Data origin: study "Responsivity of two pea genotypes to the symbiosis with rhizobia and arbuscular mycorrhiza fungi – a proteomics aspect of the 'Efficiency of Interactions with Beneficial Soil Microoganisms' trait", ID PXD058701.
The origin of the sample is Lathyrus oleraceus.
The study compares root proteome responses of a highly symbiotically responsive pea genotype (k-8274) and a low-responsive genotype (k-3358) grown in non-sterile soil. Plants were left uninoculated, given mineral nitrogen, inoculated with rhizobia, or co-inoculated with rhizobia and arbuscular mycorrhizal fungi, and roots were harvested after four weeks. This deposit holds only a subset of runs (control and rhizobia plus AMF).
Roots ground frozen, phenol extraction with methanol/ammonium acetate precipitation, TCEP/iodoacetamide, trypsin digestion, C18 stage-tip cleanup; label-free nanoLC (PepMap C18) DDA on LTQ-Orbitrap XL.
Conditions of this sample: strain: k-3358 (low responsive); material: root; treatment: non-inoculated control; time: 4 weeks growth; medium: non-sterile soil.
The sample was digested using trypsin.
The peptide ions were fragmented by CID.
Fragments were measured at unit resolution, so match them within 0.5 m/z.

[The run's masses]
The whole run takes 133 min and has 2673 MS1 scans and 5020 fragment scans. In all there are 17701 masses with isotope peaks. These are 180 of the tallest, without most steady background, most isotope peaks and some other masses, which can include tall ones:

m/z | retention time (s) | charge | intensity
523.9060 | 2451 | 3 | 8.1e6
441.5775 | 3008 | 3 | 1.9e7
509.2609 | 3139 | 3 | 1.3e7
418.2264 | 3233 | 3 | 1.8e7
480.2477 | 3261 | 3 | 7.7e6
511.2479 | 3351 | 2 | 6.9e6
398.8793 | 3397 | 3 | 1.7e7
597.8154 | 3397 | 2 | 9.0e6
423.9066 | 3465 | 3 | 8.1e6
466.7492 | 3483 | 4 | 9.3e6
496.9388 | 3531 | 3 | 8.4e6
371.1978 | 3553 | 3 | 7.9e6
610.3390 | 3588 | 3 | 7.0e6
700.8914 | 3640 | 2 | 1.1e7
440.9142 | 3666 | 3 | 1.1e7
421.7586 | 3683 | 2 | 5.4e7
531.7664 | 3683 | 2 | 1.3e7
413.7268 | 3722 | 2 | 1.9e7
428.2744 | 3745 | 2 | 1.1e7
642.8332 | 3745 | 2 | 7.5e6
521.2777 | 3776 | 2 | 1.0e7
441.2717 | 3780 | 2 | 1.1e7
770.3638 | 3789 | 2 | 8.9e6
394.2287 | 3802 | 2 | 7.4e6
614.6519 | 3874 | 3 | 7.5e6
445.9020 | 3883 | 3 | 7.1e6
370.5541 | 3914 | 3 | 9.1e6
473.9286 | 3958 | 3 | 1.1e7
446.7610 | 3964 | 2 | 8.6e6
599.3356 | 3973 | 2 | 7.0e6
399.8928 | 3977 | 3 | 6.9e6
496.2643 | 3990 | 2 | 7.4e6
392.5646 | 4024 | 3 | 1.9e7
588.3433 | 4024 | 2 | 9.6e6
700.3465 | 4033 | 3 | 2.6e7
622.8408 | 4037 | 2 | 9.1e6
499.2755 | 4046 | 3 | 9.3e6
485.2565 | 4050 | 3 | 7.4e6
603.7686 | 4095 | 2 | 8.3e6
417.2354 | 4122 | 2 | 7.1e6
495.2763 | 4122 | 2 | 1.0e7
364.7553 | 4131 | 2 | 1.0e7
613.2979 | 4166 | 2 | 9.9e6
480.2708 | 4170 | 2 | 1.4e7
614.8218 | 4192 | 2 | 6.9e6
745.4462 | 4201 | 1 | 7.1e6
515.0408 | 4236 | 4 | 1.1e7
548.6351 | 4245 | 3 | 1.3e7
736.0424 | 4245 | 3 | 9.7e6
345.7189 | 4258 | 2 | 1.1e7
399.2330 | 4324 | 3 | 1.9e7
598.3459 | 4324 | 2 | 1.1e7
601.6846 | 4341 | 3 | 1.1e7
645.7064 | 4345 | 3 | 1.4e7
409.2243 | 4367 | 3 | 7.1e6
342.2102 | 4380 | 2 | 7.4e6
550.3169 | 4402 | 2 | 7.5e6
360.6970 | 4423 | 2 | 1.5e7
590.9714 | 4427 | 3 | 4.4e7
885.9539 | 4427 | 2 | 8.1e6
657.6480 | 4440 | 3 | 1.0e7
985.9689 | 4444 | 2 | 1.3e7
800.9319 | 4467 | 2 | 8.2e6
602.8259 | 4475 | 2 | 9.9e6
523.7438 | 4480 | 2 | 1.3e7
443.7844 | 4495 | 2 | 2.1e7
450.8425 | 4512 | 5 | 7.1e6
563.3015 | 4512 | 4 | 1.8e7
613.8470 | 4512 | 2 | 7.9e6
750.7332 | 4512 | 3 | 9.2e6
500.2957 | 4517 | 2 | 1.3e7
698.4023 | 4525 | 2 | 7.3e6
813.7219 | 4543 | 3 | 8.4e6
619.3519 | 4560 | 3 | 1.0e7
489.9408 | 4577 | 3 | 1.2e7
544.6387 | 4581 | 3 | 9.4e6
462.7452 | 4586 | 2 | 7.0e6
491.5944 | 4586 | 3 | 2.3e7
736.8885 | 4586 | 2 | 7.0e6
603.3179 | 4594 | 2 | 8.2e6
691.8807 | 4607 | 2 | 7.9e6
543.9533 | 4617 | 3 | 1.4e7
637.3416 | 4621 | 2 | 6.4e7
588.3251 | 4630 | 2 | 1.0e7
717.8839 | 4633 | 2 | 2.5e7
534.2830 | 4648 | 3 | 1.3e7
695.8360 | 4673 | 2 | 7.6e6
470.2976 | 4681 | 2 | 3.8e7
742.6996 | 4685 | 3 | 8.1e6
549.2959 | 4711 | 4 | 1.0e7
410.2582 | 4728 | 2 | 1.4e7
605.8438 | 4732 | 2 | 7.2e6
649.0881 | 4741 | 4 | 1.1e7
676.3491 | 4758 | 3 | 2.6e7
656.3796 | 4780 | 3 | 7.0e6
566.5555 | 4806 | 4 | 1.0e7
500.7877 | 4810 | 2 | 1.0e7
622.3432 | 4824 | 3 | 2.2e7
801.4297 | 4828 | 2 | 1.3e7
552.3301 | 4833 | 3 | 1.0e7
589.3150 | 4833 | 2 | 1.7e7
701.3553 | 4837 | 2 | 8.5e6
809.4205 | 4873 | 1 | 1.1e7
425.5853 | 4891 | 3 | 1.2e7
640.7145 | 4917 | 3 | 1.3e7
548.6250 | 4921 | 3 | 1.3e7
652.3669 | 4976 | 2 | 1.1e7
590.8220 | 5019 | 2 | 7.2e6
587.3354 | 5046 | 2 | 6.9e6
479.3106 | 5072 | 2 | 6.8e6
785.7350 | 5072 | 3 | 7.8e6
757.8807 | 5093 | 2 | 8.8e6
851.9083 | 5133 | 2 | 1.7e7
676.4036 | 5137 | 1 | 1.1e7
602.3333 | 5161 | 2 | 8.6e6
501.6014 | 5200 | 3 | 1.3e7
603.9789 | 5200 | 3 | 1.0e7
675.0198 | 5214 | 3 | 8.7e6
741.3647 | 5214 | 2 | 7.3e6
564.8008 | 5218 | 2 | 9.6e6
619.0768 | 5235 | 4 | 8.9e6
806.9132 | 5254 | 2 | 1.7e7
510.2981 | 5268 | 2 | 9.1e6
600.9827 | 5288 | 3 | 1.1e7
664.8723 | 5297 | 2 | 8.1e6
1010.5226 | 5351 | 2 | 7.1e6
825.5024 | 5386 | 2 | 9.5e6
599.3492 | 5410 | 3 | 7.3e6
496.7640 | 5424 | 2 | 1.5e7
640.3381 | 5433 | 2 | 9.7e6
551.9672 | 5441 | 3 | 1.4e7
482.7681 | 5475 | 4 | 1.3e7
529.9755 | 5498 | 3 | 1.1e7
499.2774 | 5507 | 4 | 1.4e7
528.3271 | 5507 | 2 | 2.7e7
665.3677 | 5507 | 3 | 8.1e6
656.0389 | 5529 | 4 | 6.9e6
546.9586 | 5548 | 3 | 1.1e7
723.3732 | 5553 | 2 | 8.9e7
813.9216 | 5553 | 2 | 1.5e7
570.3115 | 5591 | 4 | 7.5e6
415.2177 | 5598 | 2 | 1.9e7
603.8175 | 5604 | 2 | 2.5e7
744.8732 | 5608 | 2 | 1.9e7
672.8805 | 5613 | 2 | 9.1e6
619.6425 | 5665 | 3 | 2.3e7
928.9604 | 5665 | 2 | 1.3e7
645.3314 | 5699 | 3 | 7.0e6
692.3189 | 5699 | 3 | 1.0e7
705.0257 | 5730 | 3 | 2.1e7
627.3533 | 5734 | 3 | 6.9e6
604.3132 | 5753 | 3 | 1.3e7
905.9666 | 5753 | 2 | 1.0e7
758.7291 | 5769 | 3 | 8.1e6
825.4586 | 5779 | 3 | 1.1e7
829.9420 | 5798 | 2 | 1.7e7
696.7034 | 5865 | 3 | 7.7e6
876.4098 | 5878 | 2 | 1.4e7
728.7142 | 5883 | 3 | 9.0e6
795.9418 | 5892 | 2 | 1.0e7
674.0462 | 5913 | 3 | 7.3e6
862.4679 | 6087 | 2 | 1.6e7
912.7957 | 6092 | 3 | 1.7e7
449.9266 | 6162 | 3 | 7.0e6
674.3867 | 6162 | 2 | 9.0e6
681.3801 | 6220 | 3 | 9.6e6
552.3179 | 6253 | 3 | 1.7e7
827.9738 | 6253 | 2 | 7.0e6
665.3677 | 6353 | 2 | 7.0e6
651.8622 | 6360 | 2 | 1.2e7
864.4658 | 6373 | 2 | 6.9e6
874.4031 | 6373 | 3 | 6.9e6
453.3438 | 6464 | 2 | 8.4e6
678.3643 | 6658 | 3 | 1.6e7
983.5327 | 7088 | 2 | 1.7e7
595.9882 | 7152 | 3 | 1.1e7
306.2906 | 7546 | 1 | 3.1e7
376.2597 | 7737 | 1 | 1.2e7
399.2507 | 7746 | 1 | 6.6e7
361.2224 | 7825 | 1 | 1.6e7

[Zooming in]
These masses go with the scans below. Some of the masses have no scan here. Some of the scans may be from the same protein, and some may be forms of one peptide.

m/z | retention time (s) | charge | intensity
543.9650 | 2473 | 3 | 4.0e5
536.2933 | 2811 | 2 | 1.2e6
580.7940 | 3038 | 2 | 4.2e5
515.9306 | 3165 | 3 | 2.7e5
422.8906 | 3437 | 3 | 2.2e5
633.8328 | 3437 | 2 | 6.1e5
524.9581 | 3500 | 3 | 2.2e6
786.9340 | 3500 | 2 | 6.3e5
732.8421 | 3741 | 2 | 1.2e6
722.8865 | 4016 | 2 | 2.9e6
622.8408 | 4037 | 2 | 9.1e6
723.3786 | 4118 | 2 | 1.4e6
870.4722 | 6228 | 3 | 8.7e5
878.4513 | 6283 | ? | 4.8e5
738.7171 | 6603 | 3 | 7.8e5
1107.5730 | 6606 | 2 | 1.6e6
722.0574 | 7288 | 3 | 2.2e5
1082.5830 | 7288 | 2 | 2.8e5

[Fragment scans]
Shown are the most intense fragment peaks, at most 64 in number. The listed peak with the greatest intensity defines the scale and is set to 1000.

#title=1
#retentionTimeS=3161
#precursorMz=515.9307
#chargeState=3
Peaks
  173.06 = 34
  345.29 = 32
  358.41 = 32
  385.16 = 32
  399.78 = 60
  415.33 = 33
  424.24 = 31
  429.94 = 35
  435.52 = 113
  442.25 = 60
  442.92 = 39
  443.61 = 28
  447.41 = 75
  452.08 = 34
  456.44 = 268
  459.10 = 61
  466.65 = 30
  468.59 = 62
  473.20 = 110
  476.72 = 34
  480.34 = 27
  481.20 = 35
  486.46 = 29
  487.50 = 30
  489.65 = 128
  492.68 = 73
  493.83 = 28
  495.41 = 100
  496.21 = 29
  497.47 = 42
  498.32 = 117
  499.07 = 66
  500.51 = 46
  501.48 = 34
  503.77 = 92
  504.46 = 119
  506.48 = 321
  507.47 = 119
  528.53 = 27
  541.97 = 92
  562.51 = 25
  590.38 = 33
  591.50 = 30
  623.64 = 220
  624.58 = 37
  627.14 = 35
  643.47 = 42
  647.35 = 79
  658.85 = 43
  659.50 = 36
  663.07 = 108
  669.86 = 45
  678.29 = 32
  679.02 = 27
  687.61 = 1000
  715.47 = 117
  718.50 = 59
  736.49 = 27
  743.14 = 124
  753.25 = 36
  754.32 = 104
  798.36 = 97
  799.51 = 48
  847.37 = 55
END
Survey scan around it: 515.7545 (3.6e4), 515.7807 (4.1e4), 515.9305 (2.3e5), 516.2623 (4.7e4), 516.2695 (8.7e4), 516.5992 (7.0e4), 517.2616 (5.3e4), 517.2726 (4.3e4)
Best match: ATGAYSHSQGIQGLR
Probability: 0.99
Interpreted peaks: [(345.29, "y3"), (473.20, "y4"), (643.47, "y6"), (429.94, "y8^2"), (498.32, "y9^2"), (541.97, "y10^2"), (623.64, "y11^2"), (658.85, "y12^2"), (687.61, "y13^2"), (173.06, "b2")]

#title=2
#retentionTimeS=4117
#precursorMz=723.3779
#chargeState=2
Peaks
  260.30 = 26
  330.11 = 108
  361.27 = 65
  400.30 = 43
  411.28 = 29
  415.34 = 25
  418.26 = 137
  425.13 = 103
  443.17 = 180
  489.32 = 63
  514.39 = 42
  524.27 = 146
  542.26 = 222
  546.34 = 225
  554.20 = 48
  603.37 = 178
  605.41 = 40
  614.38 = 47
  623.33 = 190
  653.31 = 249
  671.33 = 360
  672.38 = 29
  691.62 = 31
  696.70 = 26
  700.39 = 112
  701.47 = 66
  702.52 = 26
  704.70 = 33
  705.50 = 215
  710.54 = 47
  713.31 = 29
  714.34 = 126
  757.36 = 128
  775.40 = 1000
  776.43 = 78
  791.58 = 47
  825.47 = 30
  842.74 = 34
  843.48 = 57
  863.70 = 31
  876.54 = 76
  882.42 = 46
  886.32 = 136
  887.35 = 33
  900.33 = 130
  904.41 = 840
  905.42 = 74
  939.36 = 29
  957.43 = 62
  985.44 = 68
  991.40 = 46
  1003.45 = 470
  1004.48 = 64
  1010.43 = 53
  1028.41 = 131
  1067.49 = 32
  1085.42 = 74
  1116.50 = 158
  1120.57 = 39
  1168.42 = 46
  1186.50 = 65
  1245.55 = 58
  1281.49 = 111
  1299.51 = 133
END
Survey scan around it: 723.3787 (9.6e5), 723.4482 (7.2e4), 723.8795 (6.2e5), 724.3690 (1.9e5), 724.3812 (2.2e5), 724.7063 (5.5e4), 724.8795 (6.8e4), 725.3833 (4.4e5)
Best match: SIEIVEGN[+0.9840]GGAGTIK
Probability: 0.99
Interpreted peaks: [(361.27, "y3"), (418.26, "y4"), (489.32, "y5"), (546.34, "y6"), (603.37, "y7"), (775.40, "y9"), (904.41, "y10"), (1003.45, "y11"), (1116.50, "y12"), (1245.55, "y13"), (623.33, "y13^2"), (330.11, "b3"), (443.17, "b4"), (542.26, "b5"), (671.33, "b6"), (843.48, "b8"), (900.33, "b9"), (957.43, "b10"), (1028.41, "b11"), (1085.42, "b12"), (1186.50, "b13"), (1299.51, "b14"), (400.30, "y4-H2O"), (757.36, "y9-H2O"), (886.32, "y10-H2O"), (985.44, "y11-H2O"), (425.13, "b4-H2O"), (524.27, "b5-H2O"), (653.31, "b6-H2O"), (825.47, "b8-H2O"), (882.42, "b9-H2O"), (939.36, "b10-H2O"), (1010.43, "b11-H2O"), (1067.49, "b12-H2O"), (1168.42, "b13-H2O"), (1281.49, "b14-H2O"), (415.34, "a4"), (514.39, "a5"), (700.39, "y8-H2O or a7"), (714.34, "prec-H2O^2"), (672.38, "b6 13C"), (776.43, "y9 13C"), (905.42, "y10 13C"), (1004.48, "y11 13C")]

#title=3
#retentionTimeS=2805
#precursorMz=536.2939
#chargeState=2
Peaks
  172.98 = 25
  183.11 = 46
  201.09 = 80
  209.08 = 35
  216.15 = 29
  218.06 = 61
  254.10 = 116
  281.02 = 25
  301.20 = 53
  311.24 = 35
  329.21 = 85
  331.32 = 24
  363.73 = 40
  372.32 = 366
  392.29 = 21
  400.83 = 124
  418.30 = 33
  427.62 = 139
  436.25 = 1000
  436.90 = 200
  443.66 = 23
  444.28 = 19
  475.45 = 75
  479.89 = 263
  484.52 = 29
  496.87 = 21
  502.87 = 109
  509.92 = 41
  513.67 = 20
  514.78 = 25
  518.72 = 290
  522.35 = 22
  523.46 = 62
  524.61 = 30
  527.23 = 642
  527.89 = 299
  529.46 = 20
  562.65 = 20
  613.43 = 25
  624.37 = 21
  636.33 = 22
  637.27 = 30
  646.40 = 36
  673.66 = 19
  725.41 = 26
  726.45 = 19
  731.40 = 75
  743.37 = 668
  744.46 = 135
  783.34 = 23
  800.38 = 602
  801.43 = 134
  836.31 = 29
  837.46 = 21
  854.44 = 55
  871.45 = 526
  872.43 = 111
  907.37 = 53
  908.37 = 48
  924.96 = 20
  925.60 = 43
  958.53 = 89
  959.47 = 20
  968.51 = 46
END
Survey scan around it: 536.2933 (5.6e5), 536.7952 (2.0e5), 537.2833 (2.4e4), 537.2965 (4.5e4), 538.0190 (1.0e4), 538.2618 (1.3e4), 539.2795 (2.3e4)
Best match: LSAGPNGGSIAK
Probability: 0.99
Interpreted peaks: [(218.06, "y2"), (331.32, "y3"), (418.30, "y4"), (646.40, "y7"), (743.37, "y8"), (372.32, "y8^2"), (800.38, "y9"), (400.83, "y9^2"), (871.45, "y10"), (436.25, "y10^2"), (958.53, "y11"), (479.89, "y11^2"), (329.21, "b4"), (925.60, "b11"), (725.41, "y8-H2O"), (783.34, "y9-NH3"), (183.11, "b2-H2O"), (254.10, "b3-H2O"), (311.24, "b4-H2O"), (522.35, "b6-H2O"), (636.33, "b8-H2O"), (637.27, "b8-NH3"), (907.37, "b11-H2O"), (301.20, "a4"), (527.23, "prec-H2O^2"), (744.46, "y8 13C"), (801.43, "y9 13C"), (872.43, "y10 13C"), (959.47, "y11 13C")]

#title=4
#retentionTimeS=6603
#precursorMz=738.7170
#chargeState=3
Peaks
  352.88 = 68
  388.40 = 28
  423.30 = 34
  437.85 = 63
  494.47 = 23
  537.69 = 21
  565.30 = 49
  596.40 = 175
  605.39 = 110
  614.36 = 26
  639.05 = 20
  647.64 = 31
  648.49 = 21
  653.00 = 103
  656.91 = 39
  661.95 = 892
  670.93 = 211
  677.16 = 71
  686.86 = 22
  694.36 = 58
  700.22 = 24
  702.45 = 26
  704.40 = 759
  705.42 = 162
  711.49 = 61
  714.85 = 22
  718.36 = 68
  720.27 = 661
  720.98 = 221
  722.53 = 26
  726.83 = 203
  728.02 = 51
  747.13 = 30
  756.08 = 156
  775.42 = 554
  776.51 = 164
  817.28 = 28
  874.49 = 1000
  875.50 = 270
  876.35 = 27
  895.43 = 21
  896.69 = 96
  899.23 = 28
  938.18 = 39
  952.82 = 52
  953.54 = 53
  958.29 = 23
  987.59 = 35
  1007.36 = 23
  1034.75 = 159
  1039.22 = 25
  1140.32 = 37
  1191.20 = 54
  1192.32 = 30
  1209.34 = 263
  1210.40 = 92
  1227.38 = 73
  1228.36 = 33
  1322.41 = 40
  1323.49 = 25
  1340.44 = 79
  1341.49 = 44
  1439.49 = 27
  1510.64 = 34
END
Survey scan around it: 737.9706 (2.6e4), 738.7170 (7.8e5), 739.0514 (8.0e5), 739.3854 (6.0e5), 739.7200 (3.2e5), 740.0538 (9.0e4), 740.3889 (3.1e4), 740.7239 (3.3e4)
Best match: GVFNFEDETTSIVAPAILYK
Probability: 0.99
Interpreted peaks: [(423.30, "y3"), (704.40, "y6"), (775.42, "y7"), (874.49, "y8"), (437.85, "y8^2"), (987.59, "y9"), (494.47, "y9^2"), (537.69, "y10^2"), (639.05, "y12^2"), (565.30, "b5"), (1140.32, "b10"), (1227.38, "b11"), (614.36, "b11^2"), (1340.44, "b12"), (670.93, "b12^2"), (1439.49, "b13"), (720.27, "b13^2"), (1510.64, "b14"), (756.08, "b14^2"), (896.69, "b17^2"), (1034.75, "b19^2"), (605.39, "b11-H2O^2"), (661.95, "b12-H2O^2"), (705.42, "y6 13C"), (776.51, "y7 13C"), (875.50, "y8 13C"), (1228.36, "b11 13C"), (1341.49, "b12 13C")]

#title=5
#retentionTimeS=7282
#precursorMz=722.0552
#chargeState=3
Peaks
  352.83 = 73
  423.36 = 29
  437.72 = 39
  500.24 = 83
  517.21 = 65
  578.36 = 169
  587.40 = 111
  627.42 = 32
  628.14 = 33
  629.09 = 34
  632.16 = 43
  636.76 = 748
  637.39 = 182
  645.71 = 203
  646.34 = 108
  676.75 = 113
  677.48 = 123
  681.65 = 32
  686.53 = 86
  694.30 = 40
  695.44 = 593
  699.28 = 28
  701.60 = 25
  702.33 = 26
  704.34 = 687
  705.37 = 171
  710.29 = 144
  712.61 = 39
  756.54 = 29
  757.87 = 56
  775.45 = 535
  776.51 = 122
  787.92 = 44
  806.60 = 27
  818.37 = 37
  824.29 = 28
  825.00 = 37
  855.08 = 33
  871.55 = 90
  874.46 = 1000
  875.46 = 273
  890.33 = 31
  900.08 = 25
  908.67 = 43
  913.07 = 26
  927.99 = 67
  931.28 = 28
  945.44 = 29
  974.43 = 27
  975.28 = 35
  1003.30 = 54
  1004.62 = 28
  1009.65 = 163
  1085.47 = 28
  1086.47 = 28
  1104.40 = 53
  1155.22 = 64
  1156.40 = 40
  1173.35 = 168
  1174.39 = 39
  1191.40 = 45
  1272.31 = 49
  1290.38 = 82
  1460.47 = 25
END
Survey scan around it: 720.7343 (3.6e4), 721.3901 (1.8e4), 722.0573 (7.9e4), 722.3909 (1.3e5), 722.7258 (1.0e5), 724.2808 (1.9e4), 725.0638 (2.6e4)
Best match: GVFNVEDEITSVVAPAILYK
Probability: 0.99
Interpreted peaks: [(704.34, "y6"), (352.83, "y6^2"), (775.45, "y7"), (874.46, "y8"), (437.72, "y8^2"), (702.33, "y13^2"), (824.29, "y15^2"), (1004.62, "y18^2"), (517.21, "b5"), (646.34, "b6"), (890.33, "b8"), (1003.30, "b9"), (1104.40, "b10"), (1191.40, "b11"), (645.71, "b12^2"), (695.44, "b13^2"), (871.55, "b17^2"), (927.99, "b18^2"), (1009.65, "b19^2"), (500.24, "b5-NH3"), (1086.47, "b10-H2O"), (587.40, "b11-H2O^2"), (636.76, "b12-H2O^2"), (686.53, "b13-H2O^2"), (705.37, "y6 13C"), (776.51, "y7 13C"), (875.46, "y8 13C")]

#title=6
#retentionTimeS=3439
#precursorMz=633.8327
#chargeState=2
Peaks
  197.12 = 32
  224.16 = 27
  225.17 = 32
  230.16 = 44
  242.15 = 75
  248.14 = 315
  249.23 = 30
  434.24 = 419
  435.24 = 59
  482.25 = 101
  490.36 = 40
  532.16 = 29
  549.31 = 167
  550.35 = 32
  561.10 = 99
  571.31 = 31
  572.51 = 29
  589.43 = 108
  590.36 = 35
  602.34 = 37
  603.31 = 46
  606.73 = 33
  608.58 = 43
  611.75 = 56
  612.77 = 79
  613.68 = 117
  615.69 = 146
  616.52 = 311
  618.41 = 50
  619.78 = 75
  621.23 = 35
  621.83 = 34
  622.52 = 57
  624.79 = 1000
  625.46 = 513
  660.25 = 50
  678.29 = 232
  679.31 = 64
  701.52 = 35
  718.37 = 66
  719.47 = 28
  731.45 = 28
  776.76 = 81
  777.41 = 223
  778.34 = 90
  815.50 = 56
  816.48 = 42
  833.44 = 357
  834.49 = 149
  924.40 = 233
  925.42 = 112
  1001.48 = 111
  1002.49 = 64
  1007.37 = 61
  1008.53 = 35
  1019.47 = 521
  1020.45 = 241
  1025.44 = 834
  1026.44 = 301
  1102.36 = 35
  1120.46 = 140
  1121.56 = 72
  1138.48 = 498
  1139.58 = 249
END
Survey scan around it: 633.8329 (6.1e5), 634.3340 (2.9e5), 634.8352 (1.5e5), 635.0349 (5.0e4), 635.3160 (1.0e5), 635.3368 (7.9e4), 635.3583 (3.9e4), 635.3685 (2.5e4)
Best match: KLTFVEDGETK
Probability: 0.99
Interpreted peaks: [(248.14, "y2"), (434.24, "y4"), (549.31, "y5"), (678.29, "y6"), (777.41, "y7"), (924.40, "y8"), (1025.44, "y9"), (1138.48, "y10"), (242.15, "b2"), (490.36, "b4"), (589.43, "b5"), (718.37, "b6"), (833.44, "b7"), (1019.47, "b9"), (1120.46, "b10"), (230.16, "y2-H2O"), (532.16, "y5-NH3"), (660.25, "y6-H2O"), (1007.37, "y9-H2O"), (224.16, "b2-H2O"), (225.17, "b2-NH3"), (571.31, "b5-H2O"), (701.52, "b6-NH3"), (815.50, "b7-H2O"), (1001.48, "b9-H2O"), (624.79, "prec-H2O^2"), (435.24, "y4 13C"), (550.35, "y5 13C"), (590.36, "b5 13C"), (679.31, "y6 13C"), (719.47, "b6 13C"), (778.34, "y7 13C"), (834.49, "b7 13C"), (925.42, "y8 13C"), (1020.45, "b9 13C"), (1026.44, "y9 13C"), (1139.58, "y10 13C")]

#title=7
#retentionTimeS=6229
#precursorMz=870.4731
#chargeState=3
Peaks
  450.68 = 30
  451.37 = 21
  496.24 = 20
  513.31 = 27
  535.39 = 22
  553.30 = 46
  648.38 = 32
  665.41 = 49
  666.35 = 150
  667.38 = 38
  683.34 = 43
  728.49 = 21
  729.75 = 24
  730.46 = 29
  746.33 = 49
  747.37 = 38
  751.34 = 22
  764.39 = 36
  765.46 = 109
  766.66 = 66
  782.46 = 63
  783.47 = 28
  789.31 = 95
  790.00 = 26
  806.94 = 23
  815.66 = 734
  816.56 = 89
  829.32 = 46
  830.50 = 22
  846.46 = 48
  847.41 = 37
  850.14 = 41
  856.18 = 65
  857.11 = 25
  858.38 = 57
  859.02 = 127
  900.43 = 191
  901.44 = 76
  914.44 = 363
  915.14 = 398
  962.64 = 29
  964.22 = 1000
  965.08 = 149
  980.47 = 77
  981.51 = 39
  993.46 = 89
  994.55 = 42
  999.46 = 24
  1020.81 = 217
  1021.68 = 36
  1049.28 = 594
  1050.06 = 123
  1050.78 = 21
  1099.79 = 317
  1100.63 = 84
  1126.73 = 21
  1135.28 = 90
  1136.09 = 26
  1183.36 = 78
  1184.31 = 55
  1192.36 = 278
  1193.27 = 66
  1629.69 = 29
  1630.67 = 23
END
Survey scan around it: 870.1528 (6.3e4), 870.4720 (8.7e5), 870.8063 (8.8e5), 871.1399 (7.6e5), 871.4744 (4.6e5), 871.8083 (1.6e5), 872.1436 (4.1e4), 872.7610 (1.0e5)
Best match: LLNATGIVVVPGSGFGQVPGTWHFR
Probability: 0.99
Interpreted peaks: [(746.33, "y5"), (900.43, "y7"), (450.68, "y7^2"), (999.46, "y8"), (1629.69, "y15"), (815.66, "y15^2"), (914.44, "y17^2"), (964.22, "y18^2"), (1020.81, "y19^2"), (1049.28, "y20^2"), (1099.79, "y21^2"), (1135.28, "y22^2"), (1192.36, "y23^2"), (513.31, "b5"), (683.34, "b7"), (782.46, "b8"), (980.47, "b10"), (789.31, "y23-H2O^3"), (496.24, "b5-NH3"), (553.30, "b6-NH3"), (665.41, "b7-H2O"), (764.39, "b8-H2O"), (765.46, "b8-NH3"), (962.64, "b10-H2O"), (666.35, "b7-NH3 or y11^2"), (783.47, "b8 13C"), (901.44, "y7 13C"), (1630.67, "y15 13C")]

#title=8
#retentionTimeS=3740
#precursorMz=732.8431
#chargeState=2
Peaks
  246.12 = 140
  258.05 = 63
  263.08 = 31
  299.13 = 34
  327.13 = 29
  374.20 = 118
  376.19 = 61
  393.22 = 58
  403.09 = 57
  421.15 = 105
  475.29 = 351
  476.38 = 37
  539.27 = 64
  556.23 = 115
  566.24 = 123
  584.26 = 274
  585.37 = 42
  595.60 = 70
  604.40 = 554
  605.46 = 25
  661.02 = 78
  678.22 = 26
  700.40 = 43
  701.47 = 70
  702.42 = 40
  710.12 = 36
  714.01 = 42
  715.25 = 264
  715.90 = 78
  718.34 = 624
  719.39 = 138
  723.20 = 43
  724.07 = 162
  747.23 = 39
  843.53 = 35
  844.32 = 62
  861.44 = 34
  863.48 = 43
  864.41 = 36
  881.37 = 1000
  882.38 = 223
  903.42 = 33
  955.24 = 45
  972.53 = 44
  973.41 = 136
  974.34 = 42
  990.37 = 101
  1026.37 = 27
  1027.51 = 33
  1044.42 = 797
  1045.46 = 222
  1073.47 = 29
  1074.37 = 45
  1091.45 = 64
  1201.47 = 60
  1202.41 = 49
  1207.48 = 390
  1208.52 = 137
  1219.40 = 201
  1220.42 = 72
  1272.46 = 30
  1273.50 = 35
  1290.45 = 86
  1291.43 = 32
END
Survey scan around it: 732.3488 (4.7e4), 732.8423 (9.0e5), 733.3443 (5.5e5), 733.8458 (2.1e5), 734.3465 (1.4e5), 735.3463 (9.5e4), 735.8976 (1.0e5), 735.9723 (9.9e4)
Best match: SGIYYYNETQAR
Probability: 0.99
Interpreted peaks: [(246.12, "y2"), (374.20, "y3"), (475.29, "y4"), (718.34, "y6"), (881.37, "y7"), (1044.42, "y8"), (1207.48, "y9"), (258.05, "b3"), (421.15, "b4"), (584.26, "b5"), (747.23, "b6"), (861.44, "b7"), (990.37, "b8"), (1091.45, "b9"), (1219.40, "b10"), (1290.45, "b11"), (700.40, "y6-H2O"), (1026.37, "y8-H2O"), (403.09, "b4-H2O"), (566.24, "b5-H2O"), (844.32, "b7-NH3"), (973.41, "b8-NH3"), (1073.47, "b9-H2O"), (1074.37, "b9-NH3"), (1201.47, "b10-H2O"), (1272.46, "b11-H2O"), (1273.50, "b11-NH3"), (393.22, "a4"), (556.23, "a5"), (604.40, "y5 or y9^2"), (724.07, "prec-H2O^2"), (476.38, "y4 13C"), (585.37, "b5 13C"), (719.39, "y6 13C"), (882.38, "y7 13C"), (974.34, "b8-NH3 13C"), (1045.46, "y8 13C"), (1208.52, "y9 13C"), (1220.42, "b10 13C"), (1291.43, "b11 13C")]

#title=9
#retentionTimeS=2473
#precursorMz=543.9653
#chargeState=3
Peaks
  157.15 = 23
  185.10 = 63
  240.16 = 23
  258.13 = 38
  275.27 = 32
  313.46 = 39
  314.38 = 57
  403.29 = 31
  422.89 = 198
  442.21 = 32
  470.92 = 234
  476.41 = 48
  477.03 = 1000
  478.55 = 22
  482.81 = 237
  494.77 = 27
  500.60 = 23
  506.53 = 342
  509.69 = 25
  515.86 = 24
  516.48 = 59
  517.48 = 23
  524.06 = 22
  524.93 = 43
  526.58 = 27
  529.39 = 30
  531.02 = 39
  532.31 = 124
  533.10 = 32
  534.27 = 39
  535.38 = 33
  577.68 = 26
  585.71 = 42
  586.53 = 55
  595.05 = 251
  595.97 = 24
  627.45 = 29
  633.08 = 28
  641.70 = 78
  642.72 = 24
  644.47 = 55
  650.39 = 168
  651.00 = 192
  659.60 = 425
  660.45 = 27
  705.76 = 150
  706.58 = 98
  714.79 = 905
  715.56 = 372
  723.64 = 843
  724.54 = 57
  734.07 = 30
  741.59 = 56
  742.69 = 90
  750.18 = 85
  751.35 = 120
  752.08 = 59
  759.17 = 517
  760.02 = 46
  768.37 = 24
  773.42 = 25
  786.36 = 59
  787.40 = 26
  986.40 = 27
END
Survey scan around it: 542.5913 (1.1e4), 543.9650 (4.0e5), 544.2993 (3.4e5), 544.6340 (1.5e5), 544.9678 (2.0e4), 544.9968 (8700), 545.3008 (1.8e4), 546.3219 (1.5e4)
Best match: LAQESKEAEQLKQK
Probability: 0.99
Interpreted peaks: [(275.27, "y2"), (403.29, "y3"), (644.47, "y5"), (773.42, "y6"), (422.89, "y7^2"), (595.05, "y10^2"), (659.60, "y11^2"), (723.64, "y12^2"), (482.81, "y12^3"), (759.17, "y13^2"), (506.53, "y13^3"), (185.10, "b2"), (442.21, "b4"), (529.39, "b5"), (786.36, "b7"), (986.40, "b9"), (742.69, "b13^2"), (650.39, "y11-H2O^2"), (750.18, "y13-H2O^2 or y13-NH3^2"), (787.40, "b7 13C")]

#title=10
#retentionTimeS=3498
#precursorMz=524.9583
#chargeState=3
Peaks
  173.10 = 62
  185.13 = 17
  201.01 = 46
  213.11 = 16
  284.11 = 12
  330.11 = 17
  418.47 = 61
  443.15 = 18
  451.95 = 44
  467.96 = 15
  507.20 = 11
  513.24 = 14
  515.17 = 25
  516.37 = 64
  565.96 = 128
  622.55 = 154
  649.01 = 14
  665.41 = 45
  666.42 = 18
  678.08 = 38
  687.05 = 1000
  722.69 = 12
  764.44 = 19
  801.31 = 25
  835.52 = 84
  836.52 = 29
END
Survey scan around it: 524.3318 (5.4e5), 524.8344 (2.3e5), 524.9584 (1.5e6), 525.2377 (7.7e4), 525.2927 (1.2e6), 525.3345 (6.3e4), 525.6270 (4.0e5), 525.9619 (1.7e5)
Best match: SIEIVEGNGGAGTIKK
Probability: 0.90
Interpreted peaks: [(451.95, "y10^2"), (516.37, "y11^2"), (565.96, "y12^2"), (622.55, "y13^2"), (687.05, "y14^2"), (201.01, "b2"), (173.10, "a2")]

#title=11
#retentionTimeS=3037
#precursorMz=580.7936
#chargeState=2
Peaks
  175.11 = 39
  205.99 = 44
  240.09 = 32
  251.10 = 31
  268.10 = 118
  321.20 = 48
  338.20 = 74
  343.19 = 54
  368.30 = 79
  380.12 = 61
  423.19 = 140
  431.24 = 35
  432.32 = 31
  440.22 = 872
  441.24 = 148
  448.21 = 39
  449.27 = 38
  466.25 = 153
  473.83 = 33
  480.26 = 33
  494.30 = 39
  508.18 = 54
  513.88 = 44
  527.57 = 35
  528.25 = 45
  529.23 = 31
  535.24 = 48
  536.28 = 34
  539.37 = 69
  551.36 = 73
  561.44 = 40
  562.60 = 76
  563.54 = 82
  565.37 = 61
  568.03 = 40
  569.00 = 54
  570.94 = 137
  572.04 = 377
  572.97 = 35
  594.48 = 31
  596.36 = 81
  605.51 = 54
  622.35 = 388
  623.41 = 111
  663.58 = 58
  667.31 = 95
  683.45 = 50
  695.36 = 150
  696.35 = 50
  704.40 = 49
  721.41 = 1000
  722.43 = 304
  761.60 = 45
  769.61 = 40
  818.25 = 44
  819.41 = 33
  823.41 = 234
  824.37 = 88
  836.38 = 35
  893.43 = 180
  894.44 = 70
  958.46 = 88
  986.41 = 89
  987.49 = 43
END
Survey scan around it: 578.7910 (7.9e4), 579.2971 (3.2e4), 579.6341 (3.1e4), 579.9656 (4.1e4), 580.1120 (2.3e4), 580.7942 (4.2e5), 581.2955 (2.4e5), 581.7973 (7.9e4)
Best match: [-17.0265]-QRGDVGVQYR
Probability: 0.99
Interpreted peaks: [(175.11, "y1"), (338.20, "y2"), (466.25, "y3"), (565.37, "y4"), (622.35, "y5"), (721.41, "y6"), (836.38, "y7"), (893.43, "y8"), (268.10, "b2"), (440.22, "b4"), (539.37, "b5"), (596.36, "b6"), (695.36, "b7"), (823.41, "b8"), (986.41, "b9"), (321.20, "y2-NH3"), (448.21, "y3-H2O"), (704.40, "y6-NH3"), (251.10, "b2-NH3"), (423.19, "b4-NH3"), (240.09, "a2"), (958.46, "a9"), (572.04, "prec-H2O^2"), (441.24, "b4 13C"), (623.41, "y5 13C"), (696.35, "b7 13C"), (722.43, "y6 13C"), (824.37, "b8 13C"), (894.44, "y8 13C"), (987.49, "b9 13C")]

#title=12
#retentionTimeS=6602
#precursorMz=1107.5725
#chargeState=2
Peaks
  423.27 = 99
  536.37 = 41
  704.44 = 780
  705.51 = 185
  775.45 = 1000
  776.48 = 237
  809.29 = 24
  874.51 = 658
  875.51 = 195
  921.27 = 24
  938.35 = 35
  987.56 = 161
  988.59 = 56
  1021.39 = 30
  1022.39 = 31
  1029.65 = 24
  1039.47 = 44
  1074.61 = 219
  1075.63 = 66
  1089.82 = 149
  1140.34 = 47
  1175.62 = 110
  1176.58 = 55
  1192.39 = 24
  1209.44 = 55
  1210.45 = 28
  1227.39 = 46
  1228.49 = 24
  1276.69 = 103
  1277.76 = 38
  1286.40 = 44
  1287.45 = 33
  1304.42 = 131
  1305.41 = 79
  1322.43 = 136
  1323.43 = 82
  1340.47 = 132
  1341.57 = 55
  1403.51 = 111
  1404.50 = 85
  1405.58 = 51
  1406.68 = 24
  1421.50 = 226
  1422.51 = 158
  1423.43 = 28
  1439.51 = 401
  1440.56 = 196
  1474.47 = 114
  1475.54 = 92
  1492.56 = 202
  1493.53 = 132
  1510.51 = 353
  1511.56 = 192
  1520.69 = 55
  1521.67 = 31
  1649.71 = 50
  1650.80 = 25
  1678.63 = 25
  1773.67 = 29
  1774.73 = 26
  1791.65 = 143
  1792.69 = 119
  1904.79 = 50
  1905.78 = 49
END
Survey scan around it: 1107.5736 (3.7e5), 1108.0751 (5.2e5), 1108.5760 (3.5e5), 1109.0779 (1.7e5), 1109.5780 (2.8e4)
The same neutral mass as scan 4, at another charge and at about the same time. Shared peaks include scan 4's b12, b13, b14, y3, y6, y7, y8 and y9.
Best match: GVFNFEDETTSIVAPAILYK
Probability: 0.99
Interpreted peaks: [(423.27, "y3"), (536.37, "y4"), (704.44, "y6"), (775.45, "y7"), (874.51, "y8"), (987.56, "y9"), (1074.61, "y10"), (1175.62, "y11"), (1276.69, "y12"), (1520.69, "y14"), (1649.71, "y15"), (1029.65, "y18^2"), (809.29, "b7"), (938.35, "b8"), (1039.47, "b9"), (1140.34, "b10"), (1227.39, "b11"), (1340.47, "b12"), (1439.51, "b13"), (1510.51, "b14"), (1678.63, "b16"), (1791.65, "b17"), (1904.79, "b18"), (921.27, "b8-NH3"), (1021.39, "b9-H2O"), (1022.39, "b9-NH3"), (1209.44, "b11-H2O"), (1322.43, "b12-H2O"), (1421.50, "b13-H2O"), (1492.56, "b14-H2O"), (1773.67, "b17-H2O"), (705.51, "y6 13C"), (776.48, "y7 13C"), (875.51, "y8 13C"), (988.59, "y9 13C"), (1075.63, "y10 13C"), (1176.58, "y11 13C"), (1228.49, "b11 13C"), (1277.76, "y12 13C"), (1323.43, "b12-H2O 13C"), (1341.57, "b12 13C"), (1422.51, "b13-H2O 13C"), (1440.56, "b13 13C"), (1493.53, "b14-H2O 13C"), (1511.56, "b14 13C"), (1521.67, "y14 13C"), (1792.69, "b17 13C"), (1905.78, "b18 13C")]

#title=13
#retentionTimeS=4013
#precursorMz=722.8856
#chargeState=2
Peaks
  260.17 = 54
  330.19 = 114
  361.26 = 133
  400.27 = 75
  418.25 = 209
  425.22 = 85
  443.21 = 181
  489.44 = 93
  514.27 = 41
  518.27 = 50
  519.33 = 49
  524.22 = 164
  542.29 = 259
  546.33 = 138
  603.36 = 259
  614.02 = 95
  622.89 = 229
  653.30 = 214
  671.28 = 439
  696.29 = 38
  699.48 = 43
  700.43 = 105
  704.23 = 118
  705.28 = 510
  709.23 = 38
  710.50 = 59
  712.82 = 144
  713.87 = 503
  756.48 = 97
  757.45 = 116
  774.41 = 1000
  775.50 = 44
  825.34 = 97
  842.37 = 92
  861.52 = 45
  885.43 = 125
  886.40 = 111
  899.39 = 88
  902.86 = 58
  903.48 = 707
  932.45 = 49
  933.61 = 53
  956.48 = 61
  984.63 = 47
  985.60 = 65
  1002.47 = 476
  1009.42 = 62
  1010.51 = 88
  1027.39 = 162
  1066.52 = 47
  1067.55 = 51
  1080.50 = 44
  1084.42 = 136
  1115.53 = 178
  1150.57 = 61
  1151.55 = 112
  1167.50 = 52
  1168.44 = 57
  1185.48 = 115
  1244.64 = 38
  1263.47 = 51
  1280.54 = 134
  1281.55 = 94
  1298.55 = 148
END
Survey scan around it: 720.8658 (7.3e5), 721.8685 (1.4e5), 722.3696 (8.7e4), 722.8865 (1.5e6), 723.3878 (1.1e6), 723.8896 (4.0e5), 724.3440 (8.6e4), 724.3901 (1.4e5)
Relative to scan 2, this peptide measures about 0.98 Da lighter. The peaks in common include that scan's b5, b6, y3, y4, y5, y6, y7 and y13^2.
Best match: SIEIVEGNGGAGTIK
Probability: 0.99
Interpreted peaks: [(260.17, "y2"), (361.26, "y3"), (418.25, "y4"), (489.44, "y5"), (546.33, "y6"), (603.36, "y7"), (774.41, "y9"), (903.48, "y10"), (1002.47, "y11"), (1115.53, "y12"), (1244.64, "y13"), (622.89, "y13^2"), (330.19, "b3"), (443.21, "b4"), (542.29, "b5"), (671.28, "b6"), (842.37, "b8"), (899.39, "b9"), (956.48, "b10"), (1027.39, "b11"), (1084.42, "b12"), (1185.48, "b13"), (1298.55, "b14"), (400.27, "y4-H2O"), (699.48, "y8-H2O"), (885.43, "y10-H2O"), (985.60, "y11-NH3"), (425.22, "b4-H2O"), (524.22, "b5-H2O"), (653.30, "b6-H2O"), (825.34, "b8-NH3"), (1009.42, "b11-H2O"), (1010.51, "b11-NH3"), (1066.52, "b12-H2O"), (1067.55, "b12-NH3"), (1167.50, "b13-H2O"), (1168.44, "b13-NH3"), (1280.54, "b14-H2O"), (514.27, "a5"), (713.87, "prec-H2O^2"), (775.50, "y9 13C")]

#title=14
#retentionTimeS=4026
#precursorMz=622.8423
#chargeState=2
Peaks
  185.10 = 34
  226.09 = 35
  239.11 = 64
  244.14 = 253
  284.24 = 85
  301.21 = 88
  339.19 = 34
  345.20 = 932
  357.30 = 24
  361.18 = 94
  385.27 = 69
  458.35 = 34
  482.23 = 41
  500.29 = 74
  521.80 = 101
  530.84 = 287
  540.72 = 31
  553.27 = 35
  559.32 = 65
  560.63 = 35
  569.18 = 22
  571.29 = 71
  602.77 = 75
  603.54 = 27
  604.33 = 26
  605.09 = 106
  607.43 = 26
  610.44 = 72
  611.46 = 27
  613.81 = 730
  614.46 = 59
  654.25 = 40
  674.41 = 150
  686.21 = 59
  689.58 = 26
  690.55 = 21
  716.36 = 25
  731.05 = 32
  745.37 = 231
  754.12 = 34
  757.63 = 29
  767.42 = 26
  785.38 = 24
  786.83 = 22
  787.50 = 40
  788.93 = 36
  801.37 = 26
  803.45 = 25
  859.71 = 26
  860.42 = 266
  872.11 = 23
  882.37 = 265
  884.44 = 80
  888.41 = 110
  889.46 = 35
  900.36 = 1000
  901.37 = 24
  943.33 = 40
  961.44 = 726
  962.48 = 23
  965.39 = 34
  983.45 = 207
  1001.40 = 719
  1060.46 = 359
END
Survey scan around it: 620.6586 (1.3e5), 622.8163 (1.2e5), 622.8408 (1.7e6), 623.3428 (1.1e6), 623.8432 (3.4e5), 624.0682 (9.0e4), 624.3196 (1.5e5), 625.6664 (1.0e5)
Best match: ALVTDADTLTPK
Probability: 0.99
Interpreted peaks: [(244.14, "y2"), (345.20, "y3"), (458.35, "y4"), (559.32, "y5"), (674.41, "y6"), (745.37, "y7"), (860.42, "y8"), (961.44, "y9"), (1060.46, "y10"), (530.84, "y10^2"), (185.10, "b2"), (284.24, "b3"), (385.27, "b4"), (500.29, "b5"), (571.29, "b6"), (787.50, "b8"), (900.36, "b9"), (1001.40, "b10"), (226.09, "y2-H2O"), (521.80, "y10-H2O^2"), (482.23, "b5-H2O"), (553.27, "b6-H2O"), (882.37, "b9-H2O"), (983.45, "b10-H2O"), (357.30, "a4"), (613.81, "prec-H2O^2"), (901.37, "b9 13C"), (962.48, "y9 13C")]

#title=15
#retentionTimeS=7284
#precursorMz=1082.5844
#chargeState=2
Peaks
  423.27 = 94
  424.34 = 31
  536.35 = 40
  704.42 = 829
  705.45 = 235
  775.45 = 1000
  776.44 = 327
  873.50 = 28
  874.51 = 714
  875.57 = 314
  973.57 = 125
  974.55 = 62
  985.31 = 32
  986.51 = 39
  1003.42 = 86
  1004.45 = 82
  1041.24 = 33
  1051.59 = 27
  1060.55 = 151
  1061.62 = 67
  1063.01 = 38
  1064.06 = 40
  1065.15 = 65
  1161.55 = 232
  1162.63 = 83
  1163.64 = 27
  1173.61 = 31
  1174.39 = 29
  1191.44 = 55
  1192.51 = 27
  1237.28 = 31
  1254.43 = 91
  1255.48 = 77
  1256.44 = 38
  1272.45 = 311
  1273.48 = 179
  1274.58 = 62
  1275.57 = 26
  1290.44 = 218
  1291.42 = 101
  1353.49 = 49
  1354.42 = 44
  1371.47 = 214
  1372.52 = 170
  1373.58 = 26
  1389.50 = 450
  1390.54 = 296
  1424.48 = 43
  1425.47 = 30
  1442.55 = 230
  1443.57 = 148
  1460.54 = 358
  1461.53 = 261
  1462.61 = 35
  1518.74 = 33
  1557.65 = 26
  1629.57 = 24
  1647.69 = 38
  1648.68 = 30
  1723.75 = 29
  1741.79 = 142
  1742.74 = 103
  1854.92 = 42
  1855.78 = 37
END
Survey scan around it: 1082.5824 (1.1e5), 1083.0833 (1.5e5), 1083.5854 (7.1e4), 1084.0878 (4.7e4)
The same neutral mass as scan 5, in a different charge state and at about the same time. Recurring here: that scan's b9, b11, y6, y7 and y8.
Best match: GVFNVEDEITSVVAPAILYK
Probability: 0.99
Interpreted peaks: [(423.27, "y3"), (536.35, "y4"), (704.42, "y6"), (775.45, "y7"), (874.51, "y8"), (973.57, "y9"), (1060.55, "y10"), (1161.55, "y11"), (1518.74, "y14"), (1647.69, "y15"), (1003.42, "b9"), (1191.44, "b11"), (1290.44, "b12"), (1389.50, "b13"), (1460.54, "b14"), (1557.65, "b15"), (1741.79, "b17"), (1854.92, "b18"), (985.31, "b9-H2O"), (986.51, "b9-NH3"), (1173.61, "b11-H2O"), (1272.45, "b12-H2O"), (1371.47, "b13-H2O"), (1442.55, "b14-H2O"), (1723.75, "b17-H2O"), (424.34, "y3 13C"), (705.45, "y6 13C"), (776.44, "y7 13C"), (875.57, "y8 13C"), (974.55, "y9 13C"), (1061.62, "y10 13C"), (1162.63, "y11 13C"), (1192.51, "b11 13C"), (1291.42, "b12 13C"), (1372.52, "b13-H2O 13C"), (1390.54, "b13 13C"), (1443.57, "b14-H2O 13C"), (1461.53, "b14 13C"), (1648.68, "y15 13C"), (1742.74, "b17 13C"), (1855.78, "b18 13C")]

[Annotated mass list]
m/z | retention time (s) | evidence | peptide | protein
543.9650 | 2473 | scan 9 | LAQESKEAEQLKQK | peptide-methionine (S)-S-oxide reductase (A0A9D5ADC8)
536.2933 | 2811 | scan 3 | LSAGPNGGSIAK | Disease resistance response protein Pi176 (P13239) (or a close relative)
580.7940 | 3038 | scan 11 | [-17.0265]-QRGDVGVQYR | peptide-methionine (S)-S-oxide reductase (A0A9D5ADC8)
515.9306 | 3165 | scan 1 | ATGAYSHSQGIQGLR | alanine transaminase (A0A9D4XP96)
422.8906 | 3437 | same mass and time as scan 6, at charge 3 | KLTFVEDGETK | Disease resistance response protein Pi176 (P13239) (or a close relative)
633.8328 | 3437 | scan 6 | KLTFVEDGETK | Disease resistance response protein Pi176 (P13239) (or a close relative)
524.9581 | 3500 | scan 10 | SIEIVEGNGGAGTIKK | Disease resistance response protein Pi176 (P13239) (or a close relative)
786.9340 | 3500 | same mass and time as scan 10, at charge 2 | SIEIVEGNGGAGTIKK | Disease resistance response protein Pi176 (P13239) (or a close relative)
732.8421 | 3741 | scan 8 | SGIYYYNETQAR | peptide-methionine (S)-S-oxide reductase (A0A9D5ADC8)
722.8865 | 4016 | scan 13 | SIEIVEGNGGAGTIK | Disease resistance response protein Pi176 (P13239) (or a close relative)
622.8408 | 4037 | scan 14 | ALVTDADTLTPK | Disease resistance response protein Pi176 (P13239)
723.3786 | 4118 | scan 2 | SIEIVEGN[+0.9840]GGAGTIK | Disease resistance response protein Pi176 (P13239) (or a close relative)
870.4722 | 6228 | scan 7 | LLNATGIVVVPGSGFGQVPGTWHFR | alanine transaminase (A0A9D4XP96)
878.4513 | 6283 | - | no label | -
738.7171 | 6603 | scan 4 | GVFNFEDETTSIVAPAILYK | a variant or close relative of Disease resistance response protein Pi176 (P13239)
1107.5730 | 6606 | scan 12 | GVFNFEDETTSIVAPAILYK | a variant or close relative of Disease resistance response protein Pi176 (P13239)
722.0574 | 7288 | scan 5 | GVFNVEDEITSVVAPAILYK | Disease resistance response protein Pi176 (P13239) (or a close relative)
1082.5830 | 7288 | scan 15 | GVFNVEDEITSVVAPAILYK | Disease resistance response protein Pi176 (P13239) (or a close relative)

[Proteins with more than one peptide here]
- Scans 1 and 7: 2 peptides of alanine transaminase (KIW84_045638, A0A9D4XP96). These scans cover residues 155-169 and 475-499 of its 529 residues.
- Scans 2, 3, 4, 5, 6, 10, 12, 13, 14 and 15: 7 peptides of Disease resistance response protein Pi176 (P13239) or of its close relatives.
- Scans 8, 9 and 11: 3 peptides of peptide-methionine (S)-S-oxide reductase (KIW84_053492, A0A9D5ADC8). These scans cover residues 111-146 of its 194 residues.